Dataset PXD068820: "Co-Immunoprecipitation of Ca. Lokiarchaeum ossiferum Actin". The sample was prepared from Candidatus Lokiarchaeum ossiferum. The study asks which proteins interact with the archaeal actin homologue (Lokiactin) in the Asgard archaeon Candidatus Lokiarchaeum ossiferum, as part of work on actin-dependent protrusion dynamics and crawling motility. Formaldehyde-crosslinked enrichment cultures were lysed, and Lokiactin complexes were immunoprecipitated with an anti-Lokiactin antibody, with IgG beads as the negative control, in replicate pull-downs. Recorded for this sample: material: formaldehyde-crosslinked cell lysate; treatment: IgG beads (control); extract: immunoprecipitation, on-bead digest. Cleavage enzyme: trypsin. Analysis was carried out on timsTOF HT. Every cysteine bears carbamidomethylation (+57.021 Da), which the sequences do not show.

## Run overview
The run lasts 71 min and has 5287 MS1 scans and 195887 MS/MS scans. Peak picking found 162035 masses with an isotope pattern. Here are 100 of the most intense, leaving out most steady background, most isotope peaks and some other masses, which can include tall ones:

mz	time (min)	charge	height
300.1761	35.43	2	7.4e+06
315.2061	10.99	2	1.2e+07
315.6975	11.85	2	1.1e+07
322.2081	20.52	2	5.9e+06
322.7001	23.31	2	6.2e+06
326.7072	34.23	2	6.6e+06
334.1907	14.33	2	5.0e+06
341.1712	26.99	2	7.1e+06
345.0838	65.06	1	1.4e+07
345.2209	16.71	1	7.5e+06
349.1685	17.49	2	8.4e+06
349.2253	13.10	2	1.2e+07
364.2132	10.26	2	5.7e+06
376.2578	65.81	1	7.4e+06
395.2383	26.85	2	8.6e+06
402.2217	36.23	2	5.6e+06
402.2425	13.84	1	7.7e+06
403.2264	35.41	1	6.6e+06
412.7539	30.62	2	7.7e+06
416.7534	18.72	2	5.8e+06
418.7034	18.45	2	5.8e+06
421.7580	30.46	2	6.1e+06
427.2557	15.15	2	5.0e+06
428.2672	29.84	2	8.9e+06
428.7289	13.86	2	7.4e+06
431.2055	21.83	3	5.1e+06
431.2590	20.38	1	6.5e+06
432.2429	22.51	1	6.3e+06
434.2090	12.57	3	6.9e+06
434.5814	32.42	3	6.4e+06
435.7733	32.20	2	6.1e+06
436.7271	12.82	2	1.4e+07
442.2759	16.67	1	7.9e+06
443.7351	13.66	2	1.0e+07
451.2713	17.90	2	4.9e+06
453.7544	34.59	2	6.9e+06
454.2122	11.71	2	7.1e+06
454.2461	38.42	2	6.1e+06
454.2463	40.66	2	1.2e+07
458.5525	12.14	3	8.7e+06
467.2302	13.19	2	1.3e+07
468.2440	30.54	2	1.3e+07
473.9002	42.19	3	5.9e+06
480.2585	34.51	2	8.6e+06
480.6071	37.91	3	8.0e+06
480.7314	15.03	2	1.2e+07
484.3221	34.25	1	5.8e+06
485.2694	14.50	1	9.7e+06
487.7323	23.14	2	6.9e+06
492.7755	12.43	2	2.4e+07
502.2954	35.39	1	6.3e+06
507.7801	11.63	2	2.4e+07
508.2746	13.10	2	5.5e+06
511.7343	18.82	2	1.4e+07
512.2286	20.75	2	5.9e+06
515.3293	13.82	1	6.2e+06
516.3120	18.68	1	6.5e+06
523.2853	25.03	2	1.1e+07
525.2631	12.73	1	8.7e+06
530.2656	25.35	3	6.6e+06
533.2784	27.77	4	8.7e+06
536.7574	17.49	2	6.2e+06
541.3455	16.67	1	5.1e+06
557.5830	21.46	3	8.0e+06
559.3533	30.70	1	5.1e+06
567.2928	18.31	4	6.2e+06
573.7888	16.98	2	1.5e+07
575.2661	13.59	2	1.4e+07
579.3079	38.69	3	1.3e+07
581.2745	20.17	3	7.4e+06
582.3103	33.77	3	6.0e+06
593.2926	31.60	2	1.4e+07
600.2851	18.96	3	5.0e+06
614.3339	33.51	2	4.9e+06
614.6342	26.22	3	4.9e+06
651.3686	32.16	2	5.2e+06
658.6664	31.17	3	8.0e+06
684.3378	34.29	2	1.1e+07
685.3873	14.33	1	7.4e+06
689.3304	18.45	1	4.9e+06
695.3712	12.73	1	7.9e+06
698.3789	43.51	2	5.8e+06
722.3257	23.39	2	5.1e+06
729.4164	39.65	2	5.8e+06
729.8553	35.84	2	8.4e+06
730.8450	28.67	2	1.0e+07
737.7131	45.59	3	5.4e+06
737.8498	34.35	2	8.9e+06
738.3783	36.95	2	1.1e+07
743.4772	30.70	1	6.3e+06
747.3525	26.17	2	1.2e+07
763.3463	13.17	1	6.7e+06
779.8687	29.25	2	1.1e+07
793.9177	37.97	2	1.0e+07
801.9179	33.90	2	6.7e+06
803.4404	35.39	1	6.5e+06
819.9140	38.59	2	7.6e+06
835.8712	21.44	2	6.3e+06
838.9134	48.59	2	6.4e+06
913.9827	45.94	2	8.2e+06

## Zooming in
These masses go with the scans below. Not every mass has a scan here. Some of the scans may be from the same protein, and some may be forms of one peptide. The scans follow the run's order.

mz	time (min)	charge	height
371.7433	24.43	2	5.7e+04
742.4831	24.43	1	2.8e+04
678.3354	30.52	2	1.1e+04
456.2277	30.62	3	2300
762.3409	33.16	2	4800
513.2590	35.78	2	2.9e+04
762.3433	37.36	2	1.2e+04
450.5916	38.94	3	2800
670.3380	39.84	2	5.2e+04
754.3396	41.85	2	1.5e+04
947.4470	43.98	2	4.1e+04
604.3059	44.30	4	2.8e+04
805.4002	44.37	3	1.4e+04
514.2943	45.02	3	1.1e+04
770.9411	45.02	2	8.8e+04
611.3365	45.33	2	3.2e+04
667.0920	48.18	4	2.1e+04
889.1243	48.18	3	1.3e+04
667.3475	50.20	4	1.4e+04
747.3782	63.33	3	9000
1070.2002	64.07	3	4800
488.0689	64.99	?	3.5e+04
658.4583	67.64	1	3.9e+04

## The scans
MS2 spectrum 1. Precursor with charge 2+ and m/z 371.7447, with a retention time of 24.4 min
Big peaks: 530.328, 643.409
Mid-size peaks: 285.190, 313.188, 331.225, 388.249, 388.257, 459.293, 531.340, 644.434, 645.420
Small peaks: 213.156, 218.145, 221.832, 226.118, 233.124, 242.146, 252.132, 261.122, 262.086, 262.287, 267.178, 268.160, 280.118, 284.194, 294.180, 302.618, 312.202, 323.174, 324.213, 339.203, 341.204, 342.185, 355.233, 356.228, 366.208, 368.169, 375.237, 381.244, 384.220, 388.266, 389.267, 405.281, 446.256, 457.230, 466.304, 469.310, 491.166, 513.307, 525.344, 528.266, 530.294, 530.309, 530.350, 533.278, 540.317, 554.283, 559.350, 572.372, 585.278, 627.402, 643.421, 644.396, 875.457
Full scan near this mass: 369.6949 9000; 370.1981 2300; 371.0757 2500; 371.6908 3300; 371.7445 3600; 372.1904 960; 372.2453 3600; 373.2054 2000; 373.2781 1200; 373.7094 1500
Matches: {"VIAAGIAK": "very high, 98%"}
From: Serine hydroxymethyltransferase (glyA, A0ABY6HW69)
Fragment annotation: 388.257 y4+, 459.293 y5+, 530.328 y6+, 643.409 y7+, 213.156 b2+, 284.194 b3+, 355.233 b4+, 525.344 b6+, 513.307 y6-NH3+, 313.188 internal-IAAG

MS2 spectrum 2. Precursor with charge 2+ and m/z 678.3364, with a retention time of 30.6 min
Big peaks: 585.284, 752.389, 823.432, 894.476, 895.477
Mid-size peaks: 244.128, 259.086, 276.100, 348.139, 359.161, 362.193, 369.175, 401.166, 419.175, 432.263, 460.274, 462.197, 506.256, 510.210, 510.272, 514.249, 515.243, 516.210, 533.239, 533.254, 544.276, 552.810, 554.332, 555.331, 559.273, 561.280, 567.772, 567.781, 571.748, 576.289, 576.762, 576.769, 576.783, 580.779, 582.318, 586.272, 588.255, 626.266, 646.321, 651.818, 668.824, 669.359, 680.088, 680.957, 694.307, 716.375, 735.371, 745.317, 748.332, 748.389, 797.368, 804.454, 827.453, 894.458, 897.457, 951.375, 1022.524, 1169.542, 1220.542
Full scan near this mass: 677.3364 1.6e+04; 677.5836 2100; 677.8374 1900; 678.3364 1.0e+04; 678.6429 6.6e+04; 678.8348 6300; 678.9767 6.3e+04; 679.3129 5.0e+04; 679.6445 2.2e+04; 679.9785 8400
Matches: {"SVM(ox)QAAGSVFTNK": "very high, 99%"}
From: Serine hydroxymethyltransferase (glyA, A0ABY6HW69)
Fragment annotation: 752.389 y7+, 823.432 y8+, 894.476 y9+, 1022.524 y10+, 1169.542 y11+, 585.284 y11++, 462.197 b4+, 533.239 b5+, 748.332 b8+, 244.128 y2-NH3+, 735.371 y7-NH3+, 576.289 y11-H2O++, 576.769 y11-NH3++, 516.210 b5-NH3+, 586.272 b6-H2O+, 276.100 internal-M(ox)Q

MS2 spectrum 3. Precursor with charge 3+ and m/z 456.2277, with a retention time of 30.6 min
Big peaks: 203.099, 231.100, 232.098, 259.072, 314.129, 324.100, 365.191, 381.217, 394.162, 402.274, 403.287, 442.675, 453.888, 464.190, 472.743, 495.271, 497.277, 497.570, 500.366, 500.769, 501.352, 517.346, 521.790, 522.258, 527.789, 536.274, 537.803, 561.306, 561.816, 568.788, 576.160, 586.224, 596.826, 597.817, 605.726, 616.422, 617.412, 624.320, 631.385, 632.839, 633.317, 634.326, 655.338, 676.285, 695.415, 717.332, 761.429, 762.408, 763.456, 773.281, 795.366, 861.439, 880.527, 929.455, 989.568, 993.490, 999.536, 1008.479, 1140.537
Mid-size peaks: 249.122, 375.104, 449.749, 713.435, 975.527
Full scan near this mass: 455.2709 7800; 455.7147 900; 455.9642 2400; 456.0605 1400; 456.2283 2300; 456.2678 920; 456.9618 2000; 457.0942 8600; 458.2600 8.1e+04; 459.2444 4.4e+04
Matches: {"TEM(ox)LDMEVVRK": "high, 95%"}
From: Serine hydroxymethyltransferase (glyA, A0ABY6HW69)
Fragment annotation: 402.274 y3+, 501.352 y4+, 761.429 y6+, 381.217 y6++, 495.271 y8++, 568.788 y9++, 633.317 y10++, 231.100 b2+, 624.320 y10-H2O++, 203.099 a2+

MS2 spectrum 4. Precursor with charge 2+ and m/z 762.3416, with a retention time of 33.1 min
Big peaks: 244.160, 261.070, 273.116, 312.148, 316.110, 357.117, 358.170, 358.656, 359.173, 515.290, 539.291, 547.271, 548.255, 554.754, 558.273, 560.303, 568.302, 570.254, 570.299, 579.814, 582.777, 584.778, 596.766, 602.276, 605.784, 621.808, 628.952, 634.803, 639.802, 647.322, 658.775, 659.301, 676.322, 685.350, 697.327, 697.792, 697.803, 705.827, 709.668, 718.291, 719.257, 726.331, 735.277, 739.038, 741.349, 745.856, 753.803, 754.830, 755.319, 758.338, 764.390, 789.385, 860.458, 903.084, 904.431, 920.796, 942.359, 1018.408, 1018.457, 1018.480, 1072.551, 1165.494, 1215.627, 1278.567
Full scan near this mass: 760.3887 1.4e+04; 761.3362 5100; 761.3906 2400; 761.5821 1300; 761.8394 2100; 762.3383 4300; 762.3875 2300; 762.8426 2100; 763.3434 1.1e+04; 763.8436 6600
Matches: {"MNLM(ox)NDIETSDPK": "very high, 99%"}
From: Serine hydroxymethyltransferase (glyA, A0ABY6HW69)
Fragment annotation: 547.271 y5+, 676.322 y6+, 789.385 y7+, 904.431 y8+, 1018.457 y9+, 1278.567 y11+, 639.802 y11++, 359.173 b3+, 735.277 b6+, 1165.494 b10+, 659.301 y6-NH3+

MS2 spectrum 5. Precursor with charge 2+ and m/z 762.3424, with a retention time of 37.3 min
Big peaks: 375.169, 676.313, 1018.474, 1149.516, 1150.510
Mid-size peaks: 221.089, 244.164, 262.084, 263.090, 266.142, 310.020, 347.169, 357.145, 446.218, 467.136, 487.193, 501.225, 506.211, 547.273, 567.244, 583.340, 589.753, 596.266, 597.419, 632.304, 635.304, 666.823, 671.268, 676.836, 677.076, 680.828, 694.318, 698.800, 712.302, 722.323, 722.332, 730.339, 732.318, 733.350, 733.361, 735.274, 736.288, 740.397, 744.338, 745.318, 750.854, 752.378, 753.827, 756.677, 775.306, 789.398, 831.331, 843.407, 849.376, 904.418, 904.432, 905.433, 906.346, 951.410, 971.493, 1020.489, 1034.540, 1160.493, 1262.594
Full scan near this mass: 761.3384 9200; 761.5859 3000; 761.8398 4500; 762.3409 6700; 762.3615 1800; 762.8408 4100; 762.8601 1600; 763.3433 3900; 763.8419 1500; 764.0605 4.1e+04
Same precursor as scan 4, but 4 min later. A modification may sit on another residue here, which would move the fragments between the two sites. The peaks in common include scan 4's b6+, y5+, y6+, y7+, y8+ and y9+.
Matches: {"M(ox)NLMNDIETSDPK": "very high, 99%"}
From: Serine hydroxymethyltransferase (glyA, A0ABY6HW69)
Fragment annotation: 244.164 y2+, 446.218 y4+, 547.273 y5+, 676.313 y6+, 789.398 y7+, 904.432 y8+, 1018.474 y9+, 1149.516 y10+, 1262.594 y11+, 262.084 b2+, 375.169 b3+, 506.211 b4+, 735.274 b6+, 501.225 y9-NH3++, 831.331 b7-NH3+, 347.169 a3+, 730.339 p-CH4SO++, 753.827 p-NH3++, 1150.510 y10+ iso1

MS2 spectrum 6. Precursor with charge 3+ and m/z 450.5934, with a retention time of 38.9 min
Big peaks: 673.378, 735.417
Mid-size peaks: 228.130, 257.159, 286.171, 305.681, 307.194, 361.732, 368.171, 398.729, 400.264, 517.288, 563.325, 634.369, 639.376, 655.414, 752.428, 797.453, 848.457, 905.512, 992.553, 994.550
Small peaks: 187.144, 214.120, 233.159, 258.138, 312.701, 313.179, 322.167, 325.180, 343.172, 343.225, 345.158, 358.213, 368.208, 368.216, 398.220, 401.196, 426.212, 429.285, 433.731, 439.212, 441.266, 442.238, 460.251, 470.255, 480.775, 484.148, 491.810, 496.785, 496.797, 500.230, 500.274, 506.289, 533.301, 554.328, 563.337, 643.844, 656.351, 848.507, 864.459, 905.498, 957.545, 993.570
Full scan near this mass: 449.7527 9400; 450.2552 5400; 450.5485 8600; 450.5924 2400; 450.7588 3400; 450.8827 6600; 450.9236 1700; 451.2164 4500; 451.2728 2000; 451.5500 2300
Matches: {"MIISGLTAYPRK": "very high, 99%"}
From: Serine hydroxymethyltransferase (glyA, A0ABY6HW69)
Fragment annotation: 400.264 y3+, 563.325 y4+, 634.369 y5+, 735.417 y6+, 368.208 y6++, 848.507 y7+, 905.512 y8+, 992.553 y9+, 496.785 y9++, 358.213 b3+

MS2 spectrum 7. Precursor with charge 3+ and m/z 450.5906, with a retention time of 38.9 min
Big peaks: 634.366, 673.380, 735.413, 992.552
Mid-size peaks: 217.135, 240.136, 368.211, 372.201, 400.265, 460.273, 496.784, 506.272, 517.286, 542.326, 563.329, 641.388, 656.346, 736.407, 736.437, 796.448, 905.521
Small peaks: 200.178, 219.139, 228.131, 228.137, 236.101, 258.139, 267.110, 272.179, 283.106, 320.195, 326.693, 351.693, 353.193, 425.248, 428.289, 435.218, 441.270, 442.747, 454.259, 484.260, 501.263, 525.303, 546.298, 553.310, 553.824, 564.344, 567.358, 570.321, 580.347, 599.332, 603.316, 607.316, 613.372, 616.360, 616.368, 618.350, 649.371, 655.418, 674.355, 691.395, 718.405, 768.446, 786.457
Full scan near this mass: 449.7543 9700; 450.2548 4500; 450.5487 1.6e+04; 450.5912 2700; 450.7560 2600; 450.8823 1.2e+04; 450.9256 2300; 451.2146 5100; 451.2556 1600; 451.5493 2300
Same precursor as scan 6 and at about the same time. Shared peaks include that scan's y3+, y4+, y5+, y6+, y6++, y8+, y9+ and y9++.
Matches: {"MIISGLTAYPRK": "very high, 99%"}
From: Serine hydroxymethyltransferase (glyA, A0ABY6HW69)
Fragment annotation: 400.265 y3+, 563.329 y4+, 634.366 y5+, 735.413 y6+, 368.211 y6++, 905.521 y8+, 992.552 y9+, 496.784 y9++, 546.298 y4-NH3+, 484.260 b5-H2O+, 217.135 a2+

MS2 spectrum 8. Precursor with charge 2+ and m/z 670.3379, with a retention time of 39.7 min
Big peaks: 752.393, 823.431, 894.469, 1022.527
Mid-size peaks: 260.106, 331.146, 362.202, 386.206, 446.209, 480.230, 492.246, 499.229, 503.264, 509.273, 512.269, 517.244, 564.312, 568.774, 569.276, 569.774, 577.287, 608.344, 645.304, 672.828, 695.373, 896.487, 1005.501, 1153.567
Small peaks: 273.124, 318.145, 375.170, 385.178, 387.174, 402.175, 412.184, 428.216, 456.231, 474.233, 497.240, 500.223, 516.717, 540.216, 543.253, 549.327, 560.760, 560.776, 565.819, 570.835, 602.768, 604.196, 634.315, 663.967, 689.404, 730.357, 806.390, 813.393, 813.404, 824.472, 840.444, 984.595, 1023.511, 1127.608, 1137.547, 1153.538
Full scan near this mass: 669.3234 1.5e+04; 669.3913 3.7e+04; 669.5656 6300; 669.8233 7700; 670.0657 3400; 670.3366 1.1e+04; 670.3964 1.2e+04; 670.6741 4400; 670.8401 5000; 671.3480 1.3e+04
Against scan 2, the neutral mass is about 16.00 Da lighter. Shared peaks include that scan's y7+, y8+, y9+ and y10+. Shifted by that mass, divided by the ion's charge: that scan's b4+ to 446.209, b5+ to 517.244, y11+ to 1153.567, y11++ to 577.287.
Matches: {"SVMQAAGSVFTNK": "very high, 99%"}
From: Serine hydroxymethyltransferase (glyA, A0ABY6HW69)
Fragment annotation: 362.202 y3+, 509.273 y4+, 608.344 y5+, 695.373 y6+, 752.393 y7+, 823.431 y8+, 894.469 y9+, 1022.527 y10+, 1153.567 y11+, 577.287 y11++, 318.145 b3+, 446.209 b4+, 517.244 b5+, 645.304 b7+, 492.246 y4-NH3+, 1005.501 y10-NH3+, 568.774 y11-NH3++, 499.229 b5-H2O+, 813.393 b9-H2O+, 260.106 internal-MQ, 331.146 internal-MQA, 569.276 y11-NH3++ iso1, 569.774 y11-NH3++ iso2

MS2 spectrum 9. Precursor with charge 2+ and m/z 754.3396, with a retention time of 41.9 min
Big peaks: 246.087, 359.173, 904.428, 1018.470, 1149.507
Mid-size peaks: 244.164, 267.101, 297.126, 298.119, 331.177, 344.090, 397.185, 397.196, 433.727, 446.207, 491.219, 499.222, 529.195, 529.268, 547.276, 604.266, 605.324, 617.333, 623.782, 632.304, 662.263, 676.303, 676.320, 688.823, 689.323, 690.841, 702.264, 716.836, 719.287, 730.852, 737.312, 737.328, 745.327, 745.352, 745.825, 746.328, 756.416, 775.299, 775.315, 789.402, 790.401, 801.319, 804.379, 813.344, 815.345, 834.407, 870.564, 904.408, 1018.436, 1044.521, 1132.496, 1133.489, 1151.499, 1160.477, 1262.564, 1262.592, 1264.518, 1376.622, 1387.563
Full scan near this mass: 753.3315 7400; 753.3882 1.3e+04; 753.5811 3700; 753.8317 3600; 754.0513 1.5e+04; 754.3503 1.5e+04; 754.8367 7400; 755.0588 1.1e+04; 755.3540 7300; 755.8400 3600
Relative to scan 4, the neutral mass is about 16.00 Da lighter. Shared peaks include scan 4's b3+, y5+, y6+, y7+, y8+ and y9+. Moved by the same mass: that scan's b6+ to 719.287, b10+ to 1149.507.
Matches: {"MNLMNDIETSDPK": "very high, 99%"}
From: Serine hydroxymethyltransferase (glyA, A0ABY6HW69)
Fragment annotation: 244.164 y2+, 547.276 y5+, 676.320 y6+, 789.402 y7+, 904.428 y8+, 1018.470 y9+, 1262.592 y11+, 1376.622 y12+, 688.823 y12++, 246.087 b2+, 359.173 b3+, 604.266 b5+, 719.287 b6+, 1149.507 b10+, 1264.518 b11+, 529.268 y5-H2O+, 1132.496 y10-NH3+, 702.264 b6-NH3+, 815.345 b7-NH3+, 331.177 a3+, 745.327 p-H2O++, 745.825 p-NH3++, 689.323 y12++ iso1, 746.328 p-NH3++ iso1

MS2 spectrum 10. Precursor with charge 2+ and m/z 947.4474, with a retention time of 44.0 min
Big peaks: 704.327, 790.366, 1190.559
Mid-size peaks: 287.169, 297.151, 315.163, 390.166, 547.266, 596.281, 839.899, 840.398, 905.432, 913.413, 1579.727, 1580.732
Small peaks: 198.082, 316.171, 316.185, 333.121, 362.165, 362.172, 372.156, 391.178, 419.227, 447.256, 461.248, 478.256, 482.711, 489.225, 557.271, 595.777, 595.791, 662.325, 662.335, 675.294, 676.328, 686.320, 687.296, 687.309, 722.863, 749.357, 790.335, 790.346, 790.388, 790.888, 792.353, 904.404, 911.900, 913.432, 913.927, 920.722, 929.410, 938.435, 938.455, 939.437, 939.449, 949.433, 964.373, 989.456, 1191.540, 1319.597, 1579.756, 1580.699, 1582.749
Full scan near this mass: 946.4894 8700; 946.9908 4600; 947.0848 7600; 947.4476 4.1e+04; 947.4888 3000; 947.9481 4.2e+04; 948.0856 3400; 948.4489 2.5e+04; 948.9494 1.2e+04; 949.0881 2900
Matches: {"NTVPYEPSTPFNPSGMR": "high, 90%"}
From: Serine hydroxymethyltransferase (glyA, A0ABY6HW69)
Fragment annotation: 547.266 y5+, 905.432 y8+, 1190.559 y11+, 595.791 y11++, 1319.597 y12+, 1579.727 y14+, 790.366 y14++, 839.899 y15++, 315.163 b3+, 704.327 b6+, 989.456 b9+, 297.151 b3-H2O+, 557.271 b5-H2O+, 686.320 b6-H2O+, 687.296 b6-NH3+, 287.169 a3+, 676.328 a6+, 938.435 p-H2O++, 372.156 internal-PYE-H2O, 390.166 internal-PYE, 840.398 y15++ iso1, 1580.732 y14+ iso1

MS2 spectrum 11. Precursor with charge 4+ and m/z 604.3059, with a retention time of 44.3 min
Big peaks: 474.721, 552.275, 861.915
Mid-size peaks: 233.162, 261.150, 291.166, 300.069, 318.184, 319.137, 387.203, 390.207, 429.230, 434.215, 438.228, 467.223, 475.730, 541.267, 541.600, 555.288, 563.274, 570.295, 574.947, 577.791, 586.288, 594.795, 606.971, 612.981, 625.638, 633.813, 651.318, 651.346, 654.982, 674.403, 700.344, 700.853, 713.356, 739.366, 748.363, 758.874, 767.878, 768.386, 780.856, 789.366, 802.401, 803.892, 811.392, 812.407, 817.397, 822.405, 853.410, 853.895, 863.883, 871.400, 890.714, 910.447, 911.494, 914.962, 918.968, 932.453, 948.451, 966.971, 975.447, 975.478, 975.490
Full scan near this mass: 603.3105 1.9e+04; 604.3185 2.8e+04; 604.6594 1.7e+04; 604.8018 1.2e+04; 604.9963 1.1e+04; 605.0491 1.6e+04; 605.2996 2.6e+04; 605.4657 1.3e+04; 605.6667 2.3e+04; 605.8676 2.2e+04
Matches: {"FLGFNLTSGGHLTHGSHVNFSGK": "very high, 99%"}
From: Serine hydroxymethyltransferase (glyA, A0ABY6HW69)
Fragment annotation: 291.166 y3+, 438.228 y4+, 552.275 y5+, 651.346 y6+, 932.453 y9+, 739.366 y14++, 767.878 y15++, 811.392 y16++, 541.267 y16+++, 861.915 y17++, 574.947 y17+++, 975.478 y19++, 318.184 b3+, 633.813 y12-NH3++, 758.874 y15-H2O++, 853.410 y17-NH3++, 966.971 y19-NH3++, 233.162 a2+, 319.137 internal-GFN, 541.600 y16+++ iso1, 768.386 y15++ iso1

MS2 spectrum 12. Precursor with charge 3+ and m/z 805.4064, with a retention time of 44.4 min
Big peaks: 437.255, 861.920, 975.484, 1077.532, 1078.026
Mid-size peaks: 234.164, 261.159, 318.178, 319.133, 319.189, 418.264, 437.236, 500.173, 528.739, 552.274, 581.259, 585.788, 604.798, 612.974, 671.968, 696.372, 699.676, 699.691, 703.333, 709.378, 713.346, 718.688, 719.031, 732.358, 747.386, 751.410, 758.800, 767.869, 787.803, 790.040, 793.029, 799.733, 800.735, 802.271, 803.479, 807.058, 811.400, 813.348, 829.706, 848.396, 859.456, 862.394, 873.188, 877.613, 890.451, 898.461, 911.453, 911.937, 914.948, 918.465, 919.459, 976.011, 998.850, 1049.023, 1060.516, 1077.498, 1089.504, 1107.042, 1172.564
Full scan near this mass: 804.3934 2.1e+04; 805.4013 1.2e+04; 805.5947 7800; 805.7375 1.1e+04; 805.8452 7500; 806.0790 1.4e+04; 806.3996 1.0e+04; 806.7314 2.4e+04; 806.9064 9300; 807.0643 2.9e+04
Same neutral mass as scan 11, in a different charge state and at about the same time. Recurring here: that scan's b3+, y5+, y15++, y16++, y17++ and y19++.
Matches: {"FLGFNLTSGGHLTHGSHVNFSGK": "high, 90%"}
From: Serine hydroxymethyltransferase (glyA, A0ABY6HW69)
Fragment annotation: 552.274 y5+, 585.788 y11++, 767.869 y15++, 811.400 y16++, 861.920 y17++, 918.465 y18++, 975.484 y19++, 1049.023 y20++, 1077.532 y21++, 718.688 y21+++, 261.159 b2+, 318.178 b3+, 919.459 b9-H2O+, 799.733 p-NH3+++, 1078.026 y21++ iso1

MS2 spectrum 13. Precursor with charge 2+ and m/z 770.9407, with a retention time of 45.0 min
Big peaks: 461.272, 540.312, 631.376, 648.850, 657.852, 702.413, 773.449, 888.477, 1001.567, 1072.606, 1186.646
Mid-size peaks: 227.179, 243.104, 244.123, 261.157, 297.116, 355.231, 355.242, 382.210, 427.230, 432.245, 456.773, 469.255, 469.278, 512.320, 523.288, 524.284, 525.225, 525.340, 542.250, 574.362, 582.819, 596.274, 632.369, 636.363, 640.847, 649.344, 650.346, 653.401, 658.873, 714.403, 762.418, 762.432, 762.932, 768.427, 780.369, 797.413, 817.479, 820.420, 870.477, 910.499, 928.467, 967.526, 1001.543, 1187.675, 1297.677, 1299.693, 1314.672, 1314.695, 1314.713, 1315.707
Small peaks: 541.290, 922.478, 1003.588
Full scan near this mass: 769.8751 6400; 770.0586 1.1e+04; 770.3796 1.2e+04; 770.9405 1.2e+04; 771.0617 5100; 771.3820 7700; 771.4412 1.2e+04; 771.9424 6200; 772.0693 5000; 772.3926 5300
Matches: {"LIQNALDAAGITVNK": "very high, 99%"}
From: Serine hydroxymethyltransferase (glyA, A0ABY6HW69)
Fragment annotation: 261.157 y2+, 461.272 y4+, 574.362 y5+, 631.376 y6+, 702.413 y7+, 773.449 y8+, 888.477 y9+, 1001.567 y10+, 1072.606 y11+, 1186.646 y12+, 1314.695 y13+, 657.852 y13++, 714.403 y14++, 227.179 b2+, 355.231 b3+, 469.278 b4+, 540.312 b5+, 653.401 b6+, 768.427 b7+, 910.499 b9+, 967.526 b10+, 870.477 y9-H2O+, 1297.677 y13-NH3+, 648.850 y13-H2O++, 649.344 y13-NH3++, 523.288 b5-NH3+, 636.363 b6-NH3+, 512.320 a5+, 762.418 p-NH3++, 427.230 internal-IQNA

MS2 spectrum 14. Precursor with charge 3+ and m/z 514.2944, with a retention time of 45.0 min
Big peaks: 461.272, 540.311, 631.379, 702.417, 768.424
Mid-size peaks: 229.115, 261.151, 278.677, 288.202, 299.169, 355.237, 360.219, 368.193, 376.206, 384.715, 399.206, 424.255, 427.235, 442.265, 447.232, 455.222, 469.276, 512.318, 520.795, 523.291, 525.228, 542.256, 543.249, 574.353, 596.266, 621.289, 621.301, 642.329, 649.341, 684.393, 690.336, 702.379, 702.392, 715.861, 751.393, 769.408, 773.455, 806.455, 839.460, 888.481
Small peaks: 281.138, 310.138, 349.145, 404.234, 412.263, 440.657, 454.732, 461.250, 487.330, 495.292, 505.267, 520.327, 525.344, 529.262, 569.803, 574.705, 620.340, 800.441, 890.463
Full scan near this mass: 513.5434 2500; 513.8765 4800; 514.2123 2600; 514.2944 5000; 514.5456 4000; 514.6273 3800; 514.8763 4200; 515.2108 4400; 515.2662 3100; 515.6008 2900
Same neutral mass as scan 13, at another charge and at about the same time. Shared peaks include scan 13's b7+, y2+, y4+, y5+, y6+, y7+, y8+ and y9+.
Matches: {"LIQNALDAAGITVNK": "very high, 99%"}
From: Serine hydroxymethyltransferase (glyA, A0ABY6HW69)
Fragment annotation: 261.151 y2+, 360.219 y3+, 461.272 y4+, 574.353 y5+, 631.379 y6+, 702.417 y7+, 773.455 y8+, 888.481 y9+, 355.237 b3+, 469.276 b4+, 540.311 b5+, 768.424 b7+, 839.460 b8+, 278.677 y5-H2O++, 684.393 y7-H2O+, 649.341 y13-NH3++, 523.291 b5-NH3+, 751.393 b7-NH3+, 512.318 a5+, 299.169 internal-NAL

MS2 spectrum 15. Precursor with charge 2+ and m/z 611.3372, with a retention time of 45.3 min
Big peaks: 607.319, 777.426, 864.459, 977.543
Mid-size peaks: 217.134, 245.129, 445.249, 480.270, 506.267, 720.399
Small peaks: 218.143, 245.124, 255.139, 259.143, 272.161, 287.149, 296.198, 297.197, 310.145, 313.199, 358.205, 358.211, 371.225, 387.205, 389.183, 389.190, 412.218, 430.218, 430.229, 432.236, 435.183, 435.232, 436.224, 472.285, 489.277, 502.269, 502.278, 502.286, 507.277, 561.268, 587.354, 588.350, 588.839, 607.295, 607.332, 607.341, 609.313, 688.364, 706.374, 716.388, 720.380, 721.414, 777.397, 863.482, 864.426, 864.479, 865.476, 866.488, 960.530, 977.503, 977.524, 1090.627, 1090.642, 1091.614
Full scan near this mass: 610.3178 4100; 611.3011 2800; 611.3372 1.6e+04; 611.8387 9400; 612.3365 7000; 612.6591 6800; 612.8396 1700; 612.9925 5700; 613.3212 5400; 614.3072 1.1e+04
Relative to scan 7, the neutral mass is about 128.09 Da lighter. Moved by the same mass: scan 7's y4+ to 435.232 (y3+ here), y5+ to 506.267 (y4+ here), y6+ to 607.319 (y5+ here), y8+ to 777.426 (y7+ here), y9+ to 864.459 (y8+ here).
Matches: {"MIISGLTAYPR": "very high, 99%"}
From: Serine hydroxymethyltransferase (glyA, A0ABY6HW69)
Fragment annotation: 435.232 y3+, 506.267 y4+, 607.319 y5+, 720.399 y6+, 777.426 y7+, 864.459 y8+, 977.543 y9+, 489.277 y9++, 1090.627 y10+, 245.129 b2+, 358.211 b3+, 445.249 b4+, 502.269 b5+, 716.388 b7+, 960.530 y9-NH3+, 480.270 y9-H2O++, 217.134 a2+, 272.161 internal-GLT

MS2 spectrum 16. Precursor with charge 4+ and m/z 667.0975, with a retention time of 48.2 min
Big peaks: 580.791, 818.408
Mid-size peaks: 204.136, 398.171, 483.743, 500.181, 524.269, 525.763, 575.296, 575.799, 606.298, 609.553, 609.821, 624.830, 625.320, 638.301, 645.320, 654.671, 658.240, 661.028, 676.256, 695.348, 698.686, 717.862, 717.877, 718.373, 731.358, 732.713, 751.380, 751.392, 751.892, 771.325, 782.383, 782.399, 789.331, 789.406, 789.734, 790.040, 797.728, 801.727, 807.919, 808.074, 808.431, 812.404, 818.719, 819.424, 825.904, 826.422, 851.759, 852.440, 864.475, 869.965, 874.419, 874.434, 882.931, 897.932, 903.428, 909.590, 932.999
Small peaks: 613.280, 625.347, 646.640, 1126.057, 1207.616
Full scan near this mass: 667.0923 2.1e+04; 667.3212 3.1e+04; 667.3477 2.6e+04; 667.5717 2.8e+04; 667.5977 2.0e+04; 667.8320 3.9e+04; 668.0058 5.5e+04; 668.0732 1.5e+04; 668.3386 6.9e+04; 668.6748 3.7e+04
Matches: {"LVSNGTDNHLILIDMRPDGLTGEGK": "high, 90%"}
From: Serine hydroxymethyltransferase (glyA, A0ABY6HW69)
Fragment annotation: 204.136 y2+, 580.791 y11++, 638.301 y12++, 751.392 y14++, 807.919 y15++, 864.475 y16++, 932.999 y17++, 698.686 y19+++, 751.380 y21+++, 789.406 y22+++, 818.408 y23+++, 751.892 y14++ iso1, 789.734 y22+++ iso1

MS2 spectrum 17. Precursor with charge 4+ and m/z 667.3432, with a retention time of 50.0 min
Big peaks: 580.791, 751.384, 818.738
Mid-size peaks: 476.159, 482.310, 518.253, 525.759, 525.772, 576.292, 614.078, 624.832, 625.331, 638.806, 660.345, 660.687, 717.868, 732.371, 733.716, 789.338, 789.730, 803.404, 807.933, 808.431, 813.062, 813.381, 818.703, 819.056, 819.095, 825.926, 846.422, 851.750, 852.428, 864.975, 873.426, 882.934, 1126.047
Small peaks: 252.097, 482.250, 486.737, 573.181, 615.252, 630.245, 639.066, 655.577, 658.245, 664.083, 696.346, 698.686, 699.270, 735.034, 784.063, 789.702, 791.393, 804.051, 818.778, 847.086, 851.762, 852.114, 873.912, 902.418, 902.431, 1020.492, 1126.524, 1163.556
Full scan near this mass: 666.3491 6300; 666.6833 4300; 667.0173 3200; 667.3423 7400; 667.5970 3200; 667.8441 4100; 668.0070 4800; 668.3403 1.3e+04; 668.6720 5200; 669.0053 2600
Matches: {"LVSN(deam)GTDNHLILIDMRPDGLTGEGK": "low, 45%", "LVSNGTDN(deam)HLILIDMRPDGLTGEGK": "very low, 10%", "LVSNGTDNHLILIDMRPDGLTGEGK as its M+1 isotope": "very low, 5%"}
From: Serine hydroxymethyltransferase (glyA, A0ABY6HW69), if the peptide is right
Fragment annotation, assuming the first: 873.426 y9+, 580.791 y11++, 751.384 y14++, 807.933 y15++, 660.345 y18+++, 698.686 y19+++, 732.371 y20+++, 789.730 y22+++, 818.738 y23+++, 851.762 y24+++, 639.066 y24++++, 808.431 y15++ iso1

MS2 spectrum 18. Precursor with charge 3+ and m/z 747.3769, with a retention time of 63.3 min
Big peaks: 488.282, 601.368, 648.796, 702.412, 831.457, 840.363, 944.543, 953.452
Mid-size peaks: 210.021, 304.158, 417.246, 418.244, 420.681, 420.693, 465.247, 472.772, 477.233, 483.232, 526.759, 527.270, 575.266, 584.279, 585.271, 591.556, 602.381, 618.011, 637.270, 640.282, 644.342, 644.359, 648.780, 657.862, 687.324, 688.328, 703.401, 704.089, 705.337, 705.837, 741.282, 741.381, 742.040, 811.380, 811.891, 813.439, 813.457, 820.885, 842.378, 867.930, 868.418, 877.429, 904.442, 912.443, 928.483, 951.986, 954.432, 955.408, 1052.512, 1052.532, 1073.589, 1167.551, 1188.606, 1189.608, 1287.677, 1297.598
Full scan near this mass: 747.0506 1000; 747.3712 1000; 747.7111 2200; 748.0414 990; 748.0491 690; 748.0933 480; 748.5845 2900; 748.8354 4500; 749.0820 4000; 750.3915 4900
Matches: {"RYYGGNEIVDELETLAIER": "very high, 99%"}
From: Serine hydroxymethyltransferase (glyA, A0ABY6HW69)
Fragment annotation: 304.158 y2+, 417.246 y3+, 488.282 y4+, 601.368 y5+, 702.412 y6+, 831.457 y7+, 944.543 y8+, 472.772 y8++, 1073.589 y9+, 1188.606 y10+, 1287.677 y11+, 644.342 y11++, 483.232 b3+, 840.363 b7+, 420.681 b7++, 953.452 b8+, 477.233 b8++, 1052.512 b9+, 526.759 b9++, 1167.551 b10+, 584.279 b10++, 648.796 b11++, 705.337 b12++, 912.443 b16++, 813.439 y7-H2O+, 951.986 y17-H2O++, 575.266 b10-H2O++, 640.282 b11-NH3++, 811.380 b14-H2O++, 867.930 b15-H2O++, 868.418 b15-NH3++, 741.381 p-H2O+++, 705.837 b12++ iso1, 1189.608 y10+ iso1

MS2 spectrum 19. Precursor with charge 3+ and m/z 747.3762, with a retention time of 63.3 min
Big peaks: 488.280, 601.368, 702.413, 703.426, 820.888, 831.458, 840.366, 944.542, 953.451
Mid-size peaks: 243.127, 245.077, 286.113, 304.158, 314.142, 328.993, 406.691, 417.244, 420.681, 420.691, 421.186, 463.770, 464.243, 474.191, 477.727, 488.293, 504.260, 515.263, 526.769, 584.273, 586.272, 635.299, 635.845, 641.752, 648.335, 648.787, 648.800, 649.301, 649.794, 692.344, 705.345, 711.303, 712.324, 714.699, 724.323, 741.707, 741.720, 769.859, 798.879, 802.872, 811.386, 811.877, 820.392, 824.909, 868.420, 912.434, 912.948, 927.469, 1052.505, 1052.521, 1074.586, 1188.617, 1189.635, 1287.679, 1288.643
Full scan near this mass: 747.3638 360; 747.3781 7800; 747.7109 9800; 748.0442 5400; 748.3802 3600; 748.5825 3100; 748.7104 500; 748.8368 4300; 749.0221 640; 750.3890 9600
Same precursor as scan 18 and at about the same time. The peaks in common include that scan's y3+, y4+, y5+, y6+, y7+, y8+, y10+ and y11+.
Matches: {"RYYGGNEIVDELETLAIER": "very high, 99%"}
From: Serine hydroxymethyltransferase (glyA, A0ABY6HW69)
Fragment annotation: 304.158 y2+, 417.244 y3+, 488.280 y4+, 601.368 y5+, 702.413 y6+, 831.458 y7+, 944.542 y8+, 1188.617 y10+, 1287.679 y11+, 840.366 b7+, 420.681 b7++, 953.451 b8+, 1052.521 b9+, 526.769 b9++, 584.273 b10++, 648.800 b11++, 705.345 b12++, 769.859 b13++, 820.392 b14++, 912.434 b16++, 463.770 y8-H2O++, 811.386 b14-H2O++, 811.877 b14-NH3++, 868.420 b15-NH3++, 741.707 p-NH3+++, 245.077 internal-DE, 649.301 b11++ iso1, 820.888 b14++ iso1

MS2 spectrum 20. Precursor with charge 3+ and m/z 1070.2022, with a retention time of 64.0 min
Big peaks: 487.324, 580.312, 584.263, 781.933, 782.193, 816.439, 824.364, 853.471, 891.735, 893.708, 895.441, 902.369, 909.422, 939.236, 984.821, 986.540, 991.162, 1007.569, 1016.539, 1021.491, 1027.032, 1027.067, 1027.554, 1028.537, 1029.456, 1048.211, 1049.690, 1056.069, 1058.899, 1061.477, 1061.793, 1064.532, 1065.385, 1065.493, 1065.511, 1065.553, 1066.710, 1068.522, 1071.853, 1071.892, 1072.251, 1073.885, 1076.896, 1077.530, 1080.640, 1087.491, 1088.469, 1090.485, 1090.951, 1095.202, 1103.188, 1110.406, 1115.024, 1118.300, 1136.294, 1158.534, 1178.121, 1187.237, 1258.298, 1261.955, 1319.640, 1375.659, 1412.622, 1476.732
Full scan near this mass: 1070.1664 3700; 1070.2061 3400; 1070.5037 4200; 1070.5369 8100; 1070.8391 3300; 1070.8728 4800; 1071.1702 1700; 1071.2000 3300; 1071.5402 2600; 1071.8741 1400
Matches: {"LFGCEHANVQPYSGSPANQAVYFALLNLK": "low, 60%"}
From: Serine hydroxymethyltransferase (glyA, A0ABY6HW69), if the peptide is right
Fragment annotation: 487.324 y4+, 1080.640 y9+, 853.471 y16++, 1027.032 y19++, 824.364 b15++, 1029.456 b19++, 816.439 y15-NH3++, 1064.532 p-NH3+++

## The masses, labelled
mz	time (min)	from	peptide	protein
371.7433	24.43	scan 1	VIAAGIAK	glyA
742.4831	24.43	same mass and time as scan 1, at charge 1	VIAAGIAK	glyA
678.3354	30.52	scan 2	SVM(ox)QAAGSVFTNK	glyA
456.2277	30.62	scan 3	TEM(ox)LDMEVVRK	glyA
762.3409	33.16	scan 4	MNLM(ox)NDIETSDPK	glyA
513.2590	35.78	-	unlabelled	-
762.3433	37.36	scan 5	M(ox)NLMNDIETSDPK	glyA
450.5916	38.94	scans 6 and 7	MIISGLTAYPRK	glyA
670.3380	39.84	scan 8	SVMQAAGSVFTNK	glyA
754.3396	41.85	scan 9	MNLMNDIETSDPK	glyA
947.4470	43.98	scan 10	NTVPYEPSTPFNPSGMR	glyA
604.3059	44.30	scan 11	FLGFNLTSGGHLTHGSHVNFSGK	glyA
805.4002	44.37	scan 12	FLGFNLTSGGHLTHGSHVNFSGK	glyA
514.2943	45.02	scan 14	LIQNALDAAGITVNK	glyA
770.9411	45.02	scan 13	LIQNALDAAGITVNK	glyA
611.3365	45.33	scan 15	MIISGLTAYPR	glyA
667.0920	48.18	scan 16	LVSNGTDNHLILIDMRPDGLTGEGK	glyA
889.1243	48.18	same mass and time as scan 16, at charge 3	LVSNGTDNHLILIDMRPDGLTGEGK	glyA
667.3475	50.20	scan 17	LVSN(deam)GTDNHLILIDMRPDGLTGEGK (only a guess)	glyA, if the peptide is right
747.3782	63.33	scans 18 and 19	RYYGGNEIVDELETLAIER	glyA
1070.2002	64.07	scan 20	LFGCEHANVQPYSGSPANQAVYFALLNLK (uncertain)	glyA, if the peptide is right
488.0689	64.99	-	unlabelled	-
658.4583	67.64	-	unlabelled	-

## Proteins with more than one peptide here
- Scans 1, 2, 3, 4, 5, 6, 7, 8, 9, 10, 11, 12, 13, 14, 15, 16, 18 and 19: 11 peptides of Serine hydroxymethyltransferase (glyA, A0ABY6HW69). These scans cover residues 1-13, 41-53, 62-80, 115-137, 150-160, 169-180, 320-376 and 394-401 of its 436 residues. Scans 17 and 20 may belong here too.